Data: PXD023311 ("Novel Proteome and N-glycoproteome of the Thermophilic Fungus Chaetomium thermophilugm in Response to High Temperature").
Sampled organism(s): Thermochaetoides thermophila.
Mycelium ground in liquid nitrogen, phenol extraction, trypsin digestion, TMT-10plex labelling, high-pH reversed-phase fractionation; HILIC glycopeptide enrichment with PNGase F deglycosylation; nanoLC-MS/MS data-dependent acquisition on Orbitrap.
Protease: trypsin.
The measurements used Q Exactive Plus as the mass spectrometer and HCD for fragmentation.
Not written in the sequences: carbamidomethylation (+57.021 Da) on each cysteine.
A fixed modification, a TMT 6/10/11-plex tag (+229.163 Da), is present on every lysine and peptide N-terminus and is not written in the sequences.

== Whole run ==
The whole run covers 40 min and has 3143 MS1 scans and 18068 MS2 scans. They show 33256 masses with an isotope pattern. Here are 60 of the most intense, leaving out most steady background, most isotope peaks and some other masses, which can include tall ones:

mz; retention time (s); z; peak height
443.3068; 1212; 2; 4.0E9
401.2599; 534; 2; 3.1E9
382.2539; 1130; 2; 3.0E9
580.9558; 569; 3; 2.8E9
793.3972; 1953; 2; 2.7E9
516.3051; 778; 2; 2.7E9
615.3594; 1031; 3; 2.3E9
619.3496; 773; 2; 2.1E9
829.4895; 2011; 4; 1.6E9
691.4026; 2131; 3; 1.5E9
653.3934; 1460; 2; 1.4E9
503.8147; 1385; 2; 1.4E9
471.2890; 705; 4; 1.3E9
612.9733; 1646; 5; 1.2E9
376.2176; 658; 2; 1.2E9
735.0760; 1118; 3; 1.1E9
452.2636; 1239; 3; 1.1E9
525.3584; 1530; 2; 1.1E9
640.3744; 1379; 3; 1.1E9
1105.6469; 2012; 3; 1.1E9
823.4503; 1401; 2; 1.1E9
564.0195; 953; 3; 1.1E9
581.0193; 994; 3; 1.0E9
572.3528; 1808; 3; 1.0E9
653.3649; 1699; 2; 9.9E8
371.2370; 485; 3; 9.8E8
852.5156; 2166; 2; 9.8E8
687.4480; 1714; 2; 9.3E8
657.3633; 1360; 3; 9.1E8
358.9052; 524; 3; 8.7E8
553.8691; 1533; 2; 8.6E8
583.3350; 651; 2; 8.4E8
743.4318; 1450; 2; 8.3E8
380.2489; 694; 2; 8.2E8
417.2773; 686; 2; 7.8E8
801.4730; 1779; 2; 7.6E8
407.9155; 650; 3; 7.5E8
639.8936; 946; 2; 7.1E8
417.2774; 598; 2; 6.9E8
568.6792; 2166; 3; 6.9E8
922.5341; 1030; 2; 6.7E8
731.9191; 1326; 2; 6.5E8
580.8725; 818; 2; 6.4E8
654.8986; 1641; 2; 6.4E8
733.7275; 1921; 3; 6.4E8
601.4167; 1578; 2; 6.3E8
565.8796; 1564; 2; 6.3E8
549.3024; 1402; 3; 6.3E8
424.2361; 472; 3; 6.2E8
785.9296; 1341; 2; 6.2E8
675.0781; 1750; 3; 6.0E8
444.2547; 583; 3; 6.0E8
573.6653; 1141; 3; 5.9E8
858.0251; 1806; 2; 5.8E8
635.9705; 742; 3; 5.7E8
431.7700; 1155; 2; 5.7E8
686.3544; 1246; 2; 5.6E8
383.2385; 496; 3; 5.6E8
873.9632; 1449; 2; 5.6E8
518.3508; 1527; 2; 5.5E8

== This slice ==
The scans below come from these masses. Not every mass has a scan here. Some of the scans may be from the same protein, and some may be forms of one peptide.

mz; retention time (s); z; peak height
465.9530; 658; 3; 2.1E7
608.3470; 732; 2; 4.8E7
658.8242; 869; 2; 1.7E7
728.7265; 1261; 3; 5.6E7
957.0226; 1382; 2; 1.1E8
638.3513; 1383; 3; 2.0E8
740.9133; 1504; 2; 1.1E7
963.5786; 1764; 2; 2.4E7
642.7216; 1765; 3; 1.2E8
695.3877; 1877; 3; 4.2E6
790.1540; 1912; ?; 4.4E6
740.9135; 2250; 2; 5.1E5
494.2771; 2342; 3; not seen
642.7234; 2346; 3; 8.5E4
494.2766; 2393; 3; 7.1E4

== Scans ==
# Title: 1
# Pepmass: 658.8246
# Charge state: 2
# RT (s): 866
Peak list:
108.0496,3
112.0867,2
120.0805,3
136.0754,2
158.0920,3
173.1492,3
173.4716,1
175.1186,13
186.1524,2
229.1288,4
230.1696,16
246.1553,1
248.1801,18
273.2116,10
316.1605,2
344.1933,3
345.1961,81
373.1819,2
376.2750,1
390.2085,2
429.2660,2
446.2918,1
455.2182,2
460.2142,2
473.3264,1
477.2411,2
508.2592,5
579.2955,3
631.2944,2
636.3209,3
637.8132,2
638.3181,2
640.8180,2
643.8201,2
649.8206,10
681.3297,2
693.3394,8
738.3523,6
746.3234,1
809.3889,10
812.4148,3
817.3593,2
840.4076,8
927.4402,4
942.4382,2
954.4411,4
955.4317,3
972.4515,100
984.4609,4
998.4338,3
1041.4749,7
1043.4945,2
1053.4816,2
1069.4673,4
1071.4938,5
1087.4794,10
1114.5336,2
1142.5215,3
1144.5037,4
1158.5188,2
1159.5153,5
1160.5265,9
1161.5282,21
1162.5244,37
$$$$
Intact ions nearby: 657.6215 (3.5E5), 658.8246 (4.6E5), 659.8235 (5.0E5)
Identified fragments: y1 = 175.1186; y2 = 246.1553; y4 = 390.2085; y5 = 477.2411; y7 = 681.3297; y8 = 738.3523; y9 = 809.3889; y10 = 972.4515; b1 = 345.1961; b2 = 508.2592; b3 = 579.2955; b4 = 636.3209; b5 = 693.3394; b6 = 840.4076; b7 = 927.4402; b8 = 984.4609; b9 = 1071.4938; b10 = 1142.5215; y1-NH3 = 158.0920; y2-NH3 = 229.1288; y3-NH3 = 316.1605; y4-NH3 = 373.1819; y5-NH3 = 460.2142; y10-H2O = 954.4411; y10-NH3 = 955.4317; b9-H2O = 1053.4816; a6 = 812.4148; a9 = 1043.4945; a10 = 1114.5336; precursor-H2O(2+) = 649.8206; imm R-NH3 = 112.0867; imm F = 120.0805; imm Y = 136.0754; whole tag = 230.1696
Peptide: N(+0.98)YAGGFSGSAR
Reliability: 0.99
Protein: LysM domain-containing protein (CTHT_0025200, G0S5W8, Chaetomium thermophilum)

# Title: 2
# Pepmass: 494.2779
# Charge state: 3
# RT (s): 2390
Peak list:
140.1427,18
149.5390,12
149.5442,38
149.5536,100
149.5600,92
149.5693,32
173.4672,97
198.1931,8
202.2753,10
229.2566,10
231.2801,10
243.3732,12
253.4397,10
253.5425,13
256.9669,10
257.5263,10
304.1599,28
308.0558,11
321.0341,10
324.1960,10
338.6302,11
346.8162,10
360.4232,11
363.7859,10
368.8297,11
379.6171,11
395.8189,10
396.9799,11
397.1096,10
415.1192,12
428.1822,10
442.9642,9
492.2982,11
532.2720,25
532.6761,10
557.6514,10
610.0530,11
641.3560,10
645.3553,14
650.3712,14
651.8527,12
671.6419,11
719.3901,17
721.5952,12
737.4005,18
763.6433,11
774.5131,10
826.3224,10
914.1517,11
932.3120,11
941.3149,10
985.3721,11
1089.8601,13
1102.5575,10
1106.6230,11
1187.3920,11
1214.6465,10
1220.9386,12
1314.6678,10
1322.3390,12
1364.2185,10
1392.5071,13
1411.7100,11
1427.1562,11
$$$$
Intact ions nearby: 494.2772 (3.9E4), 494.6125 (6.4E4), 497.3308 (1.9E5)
Identified fragments: y2 = 304.1599; y4 = 532.2720; y5 = 645.3553; b2 = 492.2982; b4 = 650.3712; b5 = 737.4005; b5-H2O = 719.3901
Peptide: YVSASVILDER
Reliability: 0.90
Protein: LysM domain-containing protein (CTHT_0025200, G0S5W8, Chaetomium thermophilum)

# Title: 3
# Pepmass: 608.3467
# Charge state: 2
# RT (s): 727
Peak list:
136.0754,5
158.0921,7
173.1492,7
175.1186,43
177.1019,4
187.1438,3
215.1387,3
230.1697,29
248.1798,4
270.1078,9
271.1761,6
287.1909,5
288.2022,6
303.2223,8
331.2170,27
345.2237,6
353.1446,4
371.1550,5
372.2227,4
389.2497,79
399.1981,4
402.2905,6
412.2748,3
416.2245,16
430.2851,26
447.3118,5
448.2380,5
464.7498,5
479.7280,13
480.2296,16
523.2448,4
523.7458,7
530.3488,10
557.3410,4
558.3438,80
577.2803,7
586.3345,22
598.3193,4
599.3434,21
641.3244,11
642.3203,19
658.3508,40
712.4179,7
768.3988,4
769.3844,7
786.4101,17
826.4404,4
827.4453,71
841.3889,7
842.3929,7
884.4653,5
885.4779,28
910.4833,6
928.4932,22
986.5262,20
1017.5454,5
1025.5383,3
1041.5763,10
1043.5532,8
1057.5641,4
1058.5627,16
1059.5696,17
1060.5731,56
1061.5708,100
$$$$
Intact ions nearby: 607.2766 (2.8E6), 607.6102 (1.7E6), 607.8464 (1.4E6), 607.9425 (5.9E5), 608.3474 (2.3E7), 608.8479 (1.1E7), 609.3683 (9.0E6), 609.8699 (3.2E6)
Identified fragments: y1 = 175.1186; y2 = 288.2022; y3 = 389.2497; y6 = 658.3508; y7 = 786.4101; y8 = 885.4779; b1 = 331.2170; b2 = 430.2851; b3 = 558.3438; b5 = 712.4179; b6 = 827.4453; b7 = 928.4932; b8 = 1041.5763; y1-NH3 = 158.0921; y2-NH3 = 271.1761; y3-NH3 = 372.2227; y6-NH3 = 641.3244; y7-H2O = 768.3988; y7-NH3 = 769.3844; b2-H2O = 412.2748; b7-H2O = 910.4833; a1 = 303.2223; a2 = 402.2905; a3 = 530.3488; precursor-H2O(2+) = 599.3434; TL-CO internal = 187.1438; TL internal = 215.1387; PGD internal = 270.1078; PGDT internal = 371.1550; whole tag = 230.1697
Peptide: TVQPGDTLR
Reliability: 0.99
Protein: LysM domain-containing protein (CTHT_0025200, G0S5W8, Chaetomium thermophilum)

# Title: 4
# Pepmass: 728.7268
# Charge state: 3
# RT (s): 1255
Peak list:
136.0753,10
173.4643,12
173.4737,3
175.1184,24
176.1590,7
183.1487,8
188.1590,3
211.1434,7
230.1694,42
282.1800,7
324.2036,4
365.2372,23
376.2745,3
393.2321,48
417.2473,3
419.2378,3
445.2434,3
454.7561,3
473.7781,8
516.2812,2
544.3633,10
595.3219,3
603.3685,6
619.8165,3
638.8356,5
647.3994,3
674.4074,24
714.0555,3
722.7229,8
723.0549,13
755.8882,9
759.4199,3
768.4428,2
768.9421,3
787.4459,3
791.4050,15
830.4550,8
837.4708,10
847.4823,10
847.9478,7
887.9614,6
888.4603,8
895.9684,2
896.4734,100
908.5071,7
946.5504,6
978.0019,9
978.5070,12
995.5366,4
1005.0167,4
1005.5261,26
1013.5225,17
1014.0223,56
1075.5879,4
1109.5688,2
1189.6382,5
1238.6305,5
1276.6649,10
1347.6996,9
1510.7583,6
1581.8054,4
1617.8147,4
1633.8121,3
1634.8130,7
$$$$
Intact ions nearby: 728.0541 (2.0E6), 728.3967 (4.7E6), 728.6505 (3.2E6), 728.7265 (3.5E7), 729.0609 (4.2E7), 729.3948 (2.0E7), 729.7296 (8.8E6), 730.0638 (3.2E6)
Identified fragments: y1 = 175.1184; y3 = 647.3994; y3(2+) = 324.2036; y5 = 847.4823; y6 = 946.5504; y6(2+) = 473.7781; y7 = 1075.5879; y8 = 1189.6382; y8(2+) = 595.3219; y9 = 1276.6649; y9(2+) = 638.8356; y10 = 1347.6996; y11 = 1510.7583; y11(2+) = 755.8882; y12 = 1581.8054; y12(2+) = 791.4050; y13(2+) = 847.9478; y14(2+) = 896.4734; b1 = 393.2321; b3 = 603.3685; b4 = 674.4074; b5 = 837.4708; b6 = 908.5071; b7 = 995.5366; b8 = 1109.5688; b9 = 1238.6305; b14(2+) = 1005.5261; y4-NH3 = 759.4199; y5-NH3 = 830.4550; y14-NH3(2+) = 887.9614; a1 = 365.2372; precursor-H2O(3+) = 722.7229; precursor-NH3(3+) = 723.0549; PI-CO internal = 183.1487; PI internal = 211.1434; PIA internal = 282.1800; PIAY internal = 445.2434; PIAYA internal = 516.2812; imm Y = 136.0753; whole tag = 230.1694; y14-NH3(2+) M+1 = 888.4603
Peptide: YPIAYASNEVAEKDR
Reliability: 0.99
Protein: Glutathione S-transferase-like protein (CTHT_0066360, G0SGH6, Chaetomium thermophilum)

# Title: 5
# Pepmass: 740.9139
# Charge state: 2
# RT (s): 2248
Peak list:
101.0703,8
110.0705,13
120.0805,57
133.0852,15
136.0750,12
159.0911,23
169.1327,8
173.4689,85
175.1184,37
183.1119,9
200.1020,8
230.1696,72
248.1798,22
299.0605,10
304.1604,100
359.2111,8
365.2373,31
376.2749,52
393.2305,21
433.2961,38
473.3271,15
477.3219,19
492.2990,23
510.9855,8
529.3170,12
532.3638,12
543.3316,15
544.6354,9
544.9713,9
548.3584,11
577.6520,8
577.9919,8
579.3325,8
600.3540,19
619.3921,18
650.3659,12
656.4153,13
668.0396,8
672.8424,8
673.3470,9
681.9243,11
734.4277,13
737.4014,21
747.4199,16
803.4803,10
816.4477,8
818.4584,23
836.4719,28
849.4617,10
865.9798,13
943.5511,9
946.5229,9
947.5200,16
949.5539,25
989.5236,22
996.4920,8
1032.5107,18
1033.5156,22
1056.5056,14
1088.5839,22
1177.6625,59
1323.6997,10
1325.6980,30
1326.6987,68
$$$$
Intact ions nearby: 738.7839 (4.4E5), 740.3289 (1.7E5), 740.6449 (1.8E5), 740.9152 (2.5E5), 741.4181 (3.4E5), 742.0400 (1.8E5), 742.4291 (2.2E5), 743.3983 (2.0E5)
The same neutral mass as scan 2, in a different charge state, but 2 min earlier. Recurring here: that scan's b2, b4, b5 and y2.
Identified fragments: y1 = 175.1184; y2 = 304.1604; y9 = 989.5236; y10 = 1088.5839; b1 = 393.2305; b2 = 492.2990; b3 = 579.3325; b4 = 650.3659; b5 = 737.4014; b6 = 836.4719; b7 = 949.5539; b9 = 1177.6625; b6-H2O = 818.4584; a1 = 365.2373; imm Y = 136.0750; whole tag = 230.1696
Peptide: YVSASVILDER
Reliability: 0.99
Protein: LysM domain-containing protein (CTHT_0025200, G0S5W8, Chaetomium thermophilum)

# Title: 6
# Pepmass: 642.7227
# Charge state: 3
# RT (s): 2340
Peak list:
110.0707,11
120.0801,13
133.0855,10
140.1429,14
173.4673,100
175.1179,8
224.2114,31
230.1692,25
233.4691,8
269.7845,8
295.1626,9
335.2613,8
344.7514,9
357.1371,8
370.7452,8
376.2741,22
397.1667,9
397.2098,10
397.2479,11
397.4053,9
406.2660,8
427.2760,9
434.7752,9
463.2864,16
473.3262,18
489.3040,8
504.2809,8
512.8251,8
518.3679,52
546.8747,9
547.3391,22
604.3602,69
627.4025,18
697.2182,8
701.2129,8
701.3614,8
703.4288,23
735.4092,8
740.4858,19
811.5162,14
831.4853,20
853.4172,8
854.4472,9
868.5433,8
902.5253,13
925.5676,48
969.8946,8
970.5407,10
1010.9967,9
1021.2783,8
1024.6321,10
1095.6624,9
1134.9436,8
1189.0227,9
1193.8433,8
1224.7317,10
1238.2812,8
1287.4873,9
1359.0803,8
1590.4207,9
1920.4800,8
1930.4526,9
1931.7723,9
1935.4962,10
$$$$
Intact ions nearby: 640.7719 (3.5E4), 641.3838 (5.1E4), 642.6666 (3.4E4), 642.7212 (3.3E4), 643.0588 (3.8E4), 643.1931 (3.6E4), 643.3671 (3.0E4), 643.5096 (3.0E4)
Identified fragments: y1 = 376.2741; y3 = 547.3391; y4 = 604.3602; y5 = 703.4288; y7 = 831.4853; y8 = 902.5253; b5 = 627.4025; b6 = 740.4858; b7 = 811.5162; b8 = 868.5433; b9 = 925.5676; b10 = 1024.6321; b11 = 1095.6624; whole tag = 230.1692
Peptide: GILGGIAGGVAGAVGGNK
Reliability: 0.99
Protein: LysM domain-containing protein (CTHT_0025200, G0S5W8, Chaetomium thermophilum)

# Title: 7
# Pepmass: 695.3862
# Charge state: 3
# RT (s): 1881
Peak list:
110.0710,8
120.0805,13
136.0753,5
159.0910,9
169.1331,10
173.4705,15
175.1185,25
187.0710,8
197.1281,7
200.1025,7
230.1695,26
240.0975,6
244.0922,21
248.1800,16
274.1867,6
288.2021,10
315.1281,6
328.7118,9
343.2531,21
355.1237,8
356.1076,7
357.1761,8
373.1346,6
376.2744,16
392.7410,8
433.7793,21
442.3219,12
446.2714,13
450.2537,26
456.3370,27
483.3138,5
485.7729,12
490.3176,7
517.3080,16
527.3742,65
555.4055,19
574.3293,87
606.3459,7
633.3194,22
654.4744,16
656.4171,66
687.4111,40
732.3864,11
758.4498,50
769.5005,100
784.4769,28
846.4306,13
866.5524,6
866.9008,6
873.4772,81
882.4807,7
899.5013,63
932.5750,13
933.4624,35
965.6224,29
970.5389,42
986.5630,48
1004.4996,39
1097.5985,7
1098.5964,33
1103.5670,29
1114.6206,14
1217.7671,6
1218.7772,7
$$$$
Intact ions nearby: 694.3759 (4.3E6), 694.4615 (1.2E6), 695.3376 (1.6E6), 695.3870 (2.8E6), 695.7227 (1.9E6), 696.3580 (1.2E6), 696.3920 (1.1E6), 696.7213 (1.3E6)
Identified fragments: y1 = 175.1185; y4 = 446.2714; y5 = 517.3080; y6 = 574.3293; y7 = 687.4111; y8 = 758.4498; y9 = 873.4772; y10 = 986.5630; y11 = 1114.6206; b1 = 343.2531; b2 = 456.3370; b3 = 527.3742; b4 = 656.4171; b5 = 784.4769; b6 = 899.5013; b7 = 970.5389; b8 = 1098.5964; y11-NH3 = 1097.5985; b6-NH3 = 882.4807; DA internal = 187.0710; AQ internal = 200.1025; QD internal = 244.0922; QDA internal = 315.1281; EQD-H2O internal = 355.1237; QLD internal = 357.1761; EQD internal = 373.1346; whole tag = 230.1695
Peptide: ILAEQDAQLDALGASIAR
Reliability: 0.99
Protein: t-SNARE coiled-coil homology domain-containing protein (CTHT_0004340, G0RZV4, Chaetomium thermophilum)

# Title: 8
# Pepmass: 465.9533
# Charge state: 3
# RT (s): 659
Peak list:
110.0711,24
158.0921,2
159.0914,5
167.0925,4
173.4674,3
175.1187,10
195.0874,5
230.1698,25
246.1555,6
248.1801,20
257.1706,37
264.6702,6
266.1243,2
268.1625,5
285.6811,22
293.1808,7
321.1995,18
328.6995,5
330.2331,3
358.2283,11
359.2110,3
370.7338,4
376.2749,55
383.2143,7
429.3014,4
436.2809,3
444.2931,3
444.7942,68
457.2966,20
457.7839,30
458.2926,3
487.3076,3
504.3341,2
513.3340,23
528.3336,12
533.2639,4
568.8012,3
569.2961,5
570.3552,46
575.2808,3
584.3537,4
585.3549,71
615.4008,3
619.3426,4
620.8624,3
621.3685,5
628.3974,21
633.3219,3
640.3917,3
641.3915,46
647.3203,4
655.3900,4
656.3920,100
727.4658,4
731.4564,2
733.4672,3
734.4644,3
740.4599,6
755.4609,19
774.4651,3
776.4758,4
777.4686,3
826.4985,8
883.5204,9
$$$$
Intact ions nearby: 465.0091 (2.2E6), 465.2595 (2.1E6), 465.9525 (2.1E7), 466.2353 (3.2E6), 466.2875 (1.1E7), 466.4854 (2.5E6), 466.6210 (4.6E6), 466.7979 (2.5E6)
Identified fragments: y1 = 376.2749; y2 = 513.3340; y2(2+) = 257.1706; y3 = 570.3552; y3(2+) = 285.6811; y4 = 641.3915; y4(2+) = 321.1995; y5 = 740.4599; y5(2+) = 370.7338; b2 = 358.2283; b3 = 457.2966; b4 = 528.3336; b5 = 585.3549; b6 = 656.3920; b7 = 755.4609; b8 = 826.4985; b9 = 883.5204; a2 = 330.2331; a3 = 429.3014; a6 = 628.3974; a7 = 727.4658; GH-CO internal = 167.0925; GH internal = 195.0874; AGH internal = 266.1243; imm H = 110.0711; whole tag = 230.1698
Peptide: GAVAGAVAGHK
Reliability: 0.99
Protein: LysM domain-containing protein (CTHT_0025200, G0S5W8, Chaetomium thermophilum)

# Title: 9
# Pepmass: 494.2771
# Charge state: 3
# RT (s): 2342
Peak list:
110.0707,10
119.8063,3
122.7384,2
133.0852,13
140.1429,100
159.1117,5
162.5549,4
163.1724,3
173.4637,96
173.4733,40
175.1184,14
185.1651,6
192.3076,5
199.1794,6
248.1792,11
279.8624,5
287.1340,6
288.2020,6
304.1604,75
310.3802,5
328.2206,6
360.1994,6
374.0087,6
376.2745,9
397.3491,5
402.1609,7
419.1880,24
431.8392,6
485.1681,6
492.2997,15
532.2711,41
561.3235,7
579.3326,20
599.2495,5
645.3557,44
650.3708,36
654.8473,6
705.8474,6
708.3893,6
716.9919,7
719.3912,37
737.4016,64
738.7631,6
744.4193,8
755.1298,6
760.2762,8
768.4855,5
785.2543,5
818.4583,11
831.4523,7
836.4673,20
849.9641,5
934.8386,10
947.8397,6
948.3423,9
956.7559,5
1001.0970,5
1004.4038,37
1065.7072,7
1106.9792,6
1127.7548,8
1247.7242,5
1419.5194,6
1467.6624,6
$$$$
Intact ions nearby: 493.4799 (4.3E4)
Same precursor as scan 2. The peaks in common include scan 2's b2, b4, b5, y2, y4 and y5.
Identified fragments: y1 = 175.1184; y2 = 304.1604; y3 = 419.1880; y4 = 532.2711; y5 = 645.3557; y6 = 744.4193; y7 = 831.4523; b2 = 492.2997; b3 = 579.3326; b4 = 650.3708; b5 = 737.4016; b6 = 836.4673; y2-NH3 = 287.1340; y3-NH3 = 402.1609; b3-H2O = 561.3235; b5-H2O = 719.3912; b6-H2O = 818.4583
Peptide: YVSASVILDER
Reliability: 0.99
Protein: LysM domain-containing protein (CTHT_0025200, G0S5W8, Chaetomium thermophilum)

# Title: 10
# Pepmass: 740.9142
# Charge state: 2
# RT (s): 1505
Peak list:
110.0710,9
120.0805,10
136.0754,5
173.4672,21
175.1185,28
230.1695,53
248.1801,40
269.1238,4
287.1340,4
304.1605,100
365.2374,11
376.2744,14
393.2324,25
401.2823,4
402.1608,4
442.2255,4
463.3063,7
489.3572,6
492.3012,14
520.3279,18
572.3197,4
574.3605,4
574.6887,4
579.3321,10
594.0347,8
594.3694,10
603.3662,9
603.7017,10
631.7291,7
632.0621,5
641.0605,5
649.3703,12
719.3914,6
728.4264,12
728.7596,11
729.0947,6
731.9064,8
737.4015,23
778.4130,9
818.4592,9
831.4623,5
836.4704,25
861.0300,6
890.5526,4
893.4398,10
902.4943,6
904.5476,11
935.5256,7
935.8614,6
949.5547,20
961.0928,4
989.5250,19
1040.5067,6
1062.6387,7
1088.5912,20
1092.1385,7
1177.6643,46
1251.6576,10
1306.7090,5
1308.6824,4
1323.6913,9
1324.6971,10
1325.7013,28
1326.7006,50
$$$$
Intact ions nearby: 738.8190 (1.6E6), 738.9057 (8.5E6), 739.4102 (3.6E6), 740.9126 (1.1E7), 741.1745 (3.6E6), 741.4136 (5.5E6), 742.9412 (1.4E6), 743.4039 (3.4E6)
Same precursor as scan 5, but 12 min earlier. The peaks in common include that scan's b5, b6, b7, b9, y1, y2, y9 and y10.
Identified fragments: y1 = 175.1185; y2 = 304.1605; y7 = 831.4623; y8 = 902.4943; y9 = 989.5250; y10 = 1088.5912; b1 = 393.2324; b2 = 492.3012; b3 = 579.3321; b5 = 737.4015; b6 = 836.4704; b7 = 949.5547; b8 = 1062.6387; b9 = 1177.6643; b10 = 1306.7090; y2-NH3 = 287.1340; y3-NH3 = 402.1608; b5-H2O = 719.3914; b6-H2O = 818.4592; a1 = 365.2374; precursor-H2O(2+) = 731.9064; imm Y = 136.0754; whole tag = 230.1695
Peptide: YVSASVILDER
Reliability: 0.99
Protein: LysM domain-containing protein (CTHT_0025200, G0S5W8, Chaetomium thermophilum)

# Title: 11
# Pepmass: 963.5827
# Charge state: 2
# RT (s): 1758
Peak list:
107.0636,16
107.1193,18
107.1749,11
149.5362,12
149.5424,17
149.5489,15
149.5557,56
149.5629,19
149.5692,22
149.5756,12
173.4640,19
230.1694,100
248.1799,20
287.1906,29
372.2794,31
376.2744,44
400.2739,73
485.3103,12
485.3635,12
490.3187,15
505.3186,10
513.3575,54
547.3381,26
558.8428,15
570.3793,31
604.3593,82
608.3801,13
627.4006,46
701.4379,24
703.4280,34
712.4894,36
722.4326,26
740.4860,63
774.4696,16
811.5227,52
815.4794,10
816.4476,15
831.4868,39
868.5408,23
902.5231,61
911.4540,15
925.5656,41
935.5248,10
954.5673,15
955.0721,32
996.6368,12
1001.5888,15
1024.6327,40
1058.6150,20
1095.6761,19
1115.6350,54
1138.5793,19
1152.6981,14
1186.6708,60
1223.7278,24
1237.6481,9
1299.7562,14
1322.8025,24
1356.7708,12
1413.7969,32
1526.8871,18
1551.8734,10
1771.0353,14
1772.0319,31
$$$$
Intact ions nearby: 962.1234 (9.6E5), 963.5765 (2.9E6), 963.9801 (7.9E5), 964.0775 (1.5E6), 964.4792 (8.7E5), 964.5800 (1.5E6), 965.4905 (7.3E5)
Same neutral mass as scan 6, in a different charge state, but 10 min earlier. The peaks in common include that scan's b10, b11, y1, y3, y4, y5, y7 and y8.
Identified fragments: y1 = 376.2744; y2 = 490.3187; y3 = 547.3381; y4 = 604.3593; y5 = 703.4280; y6 = 774.4696; y7 = 831.4868; y8 = 902.5231; y9 = 1001.5888; y10 = 1058.6150; y11 = 1115.6350; y12 = 1186.6708; y13 = 1299.7562; y14 = 1356.7708; y15 = 1413.7969; y16 = 1526.8871; b1 = 287.1906; b2 = 400.2739; b3 = 513.3575; b4 = 570.3793; b5 = 627.4006; b6 = 740.4860; b7 = 811.5227; b8 = 868.5408; b9 = 925.5656; b10 = 1024.6327; b11 = 1095.6761; b12 = 1152.6981; b13 = 1223.7278; b14 = 1322.8025; a2 = 372.2794; a3 = 485.3635; a6 = 712.4894; a10 = 996.6368; precursor-H2O(2+) = 954.5673; precursor-NH3(2+) = 955.0721; whole tag = 230.1694
Peptide: GILGGIAGGVAGAVGGNK
Reliability: 0.99
Protein: LysM domain-containing protein (CTHT_0025200, G0S5W8, Chaetomium thermophilum)

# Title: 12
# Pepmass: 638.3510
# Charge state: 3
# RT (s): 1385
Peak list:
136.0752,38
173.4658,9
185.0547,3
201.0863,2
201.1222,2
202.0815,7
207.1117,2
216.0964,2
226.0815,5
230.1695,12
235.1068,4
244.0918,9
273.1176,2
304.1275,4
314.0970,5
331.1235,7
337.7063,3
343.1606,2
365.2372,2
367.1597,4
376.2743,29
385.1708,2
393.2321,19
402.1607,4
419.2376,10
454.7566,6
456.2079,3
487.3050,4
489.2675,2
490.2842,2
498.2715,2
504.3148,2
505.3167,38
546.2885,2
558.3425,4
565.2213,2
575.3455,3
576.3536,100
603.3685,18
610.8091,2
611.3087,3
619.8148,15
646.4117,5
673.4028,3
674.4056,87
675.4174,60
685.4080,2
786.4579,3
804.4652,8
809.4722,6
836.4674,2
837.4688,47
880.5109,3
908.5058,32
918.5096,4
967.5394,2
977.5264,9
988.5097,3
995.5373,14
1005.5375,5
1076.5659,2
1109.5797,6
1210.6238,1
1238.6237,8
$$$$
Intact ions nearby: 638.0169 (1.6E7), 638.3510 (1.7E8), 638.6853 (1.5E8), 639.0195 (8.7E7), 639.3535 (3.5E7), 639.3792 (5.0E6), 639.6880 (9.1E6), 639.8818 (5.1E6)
Compared with scan 4, this peptide measures about 271.13 Da lighter. The peaks in common include that scan's b1, b3, b4, b5, b6, b7, b8 and b9. Moved by the same mass: that scan's y3 to 376.2743 (y1 here), y5 to 576.3536 (y3 here), y6 to 675.4174 (y4 here), y7 to 804.4652 (y5 here), y8 to 918.5096 (y6 here).
Identified fragments: y1 = 376.2743; y2 = 505.3167; y3 = 576.3536; y4 = 675.4174; y5 = 804.4652; y6 = 918.5096; y7 = 1005.5375; y8 = 1076.5659; b1 = 393.2321; b2 = 490.2842; b3 = 603.3685; b4 = 674.4056; b5 = 837.4688; b6 = 908.5058; b7 = 995.5373; b8 = 1109.5797; b9 = 1238.6237; y2-H2O = 487.3050; y3-H2O = 558.3425; y5-H2O = 786.4579; y7-NH3 = 988.5097; b7-H2O = 977.5264; a1 = 365.2372; a4 = 646.4117; a5 = 809.4722; a6 = 880.5109; a7 = 967.5394; a9 = 1210.6238; AE internal = 201.0863; SN internal = 202.0815; AY-CO internal = 207.1117; NE-CO internal = 216.0964; NE-H2O internal = 226.0815; AY internal = 235.1068; NE internal = 244.0918; ASN internal = 273.1176; SNE internal = 331.1235; NEV internal = 343.1606; ASNE internal = 402.1607; imm Y = 136.0752; whole tag = 230.1695
Peptide: YPIAYASNEVAEK
Reliability: 0.99
Protein: Glutathione S-transferase-like protein (CTHT_0066360, G0SGH6, Chaetomium thermophilum)

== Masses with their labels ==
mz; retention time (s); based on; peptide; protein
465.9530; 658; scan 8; GAVAGAVAGHK; LysM domain-containing protein (G0S5W8)
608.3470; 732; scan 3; TVQPGDTLR; LysM domain-containing protein (G0S5W8)
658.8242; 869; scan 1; N(+0.98)YAGGFSGSAR; LysM domain-containing protein (G0S5W8)
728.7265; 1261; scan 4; YPIAYASNEVAEKDR; Glutathione S-transferase-like protein (G0SGH6)
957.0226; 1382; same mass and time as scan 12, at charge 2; YPIAYASNEVAEK; Glutathione S-transferase-like protein (G0SGH6)
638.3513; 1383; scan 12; YPIAYASNEVAEK; Glutathione S-transferase-like protein (G0SGH6)
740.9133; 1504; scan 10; YVSASVILDER; LysM domain-containing protein (G0S5W8)
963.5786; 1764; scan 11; GILGGIAGGVAGAVGGNK; LysM domain-containing protein (G0S5W8)
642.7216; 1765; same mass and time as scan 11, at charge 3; GILGGIAGGVAGAVGGNK; LysM domain-containing protein (G0S5W8)
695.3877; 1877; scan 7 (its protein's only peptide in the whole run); ILAEQDAQLDALGASIAR; t-SNARE coiled-coil homology domain-containing protein (G0RZV4) (rests on one peptide)
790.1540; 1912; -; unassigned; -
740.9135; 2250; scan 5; YVSASVILDER; LysM domain-containing protein (G0S5W8)
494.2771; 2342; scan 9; YVSASVILDER; LysM domain-containing protein (G0S5W8)
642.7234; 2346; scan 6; GILGGIAGGVAGAVGGNK; LysM domain-containing protein (G0S5W8)
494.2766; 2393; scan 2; YVSASVILDER; LysM domain-containing protein (G0S5W8)

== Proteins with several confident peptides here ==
- Scans 1, 2, 3, 5, 6, 8, 9, 10 and 11: 5 peptides of LysM domain-containing protein (CTHT_0025200, G0S5W8, Chaetomium thermophilum). These scans cover residues 45-62, 77-87, 149-159, 222-230 and 306-316 of its 327 residues.
- Scans 4 and 12: 2 peptides of Glutathione S-transferase-like protein (CTHT_0066360, G0SGH6, Chaetomium thermophilum). These scans cover residues 43-57 of its 149 residues.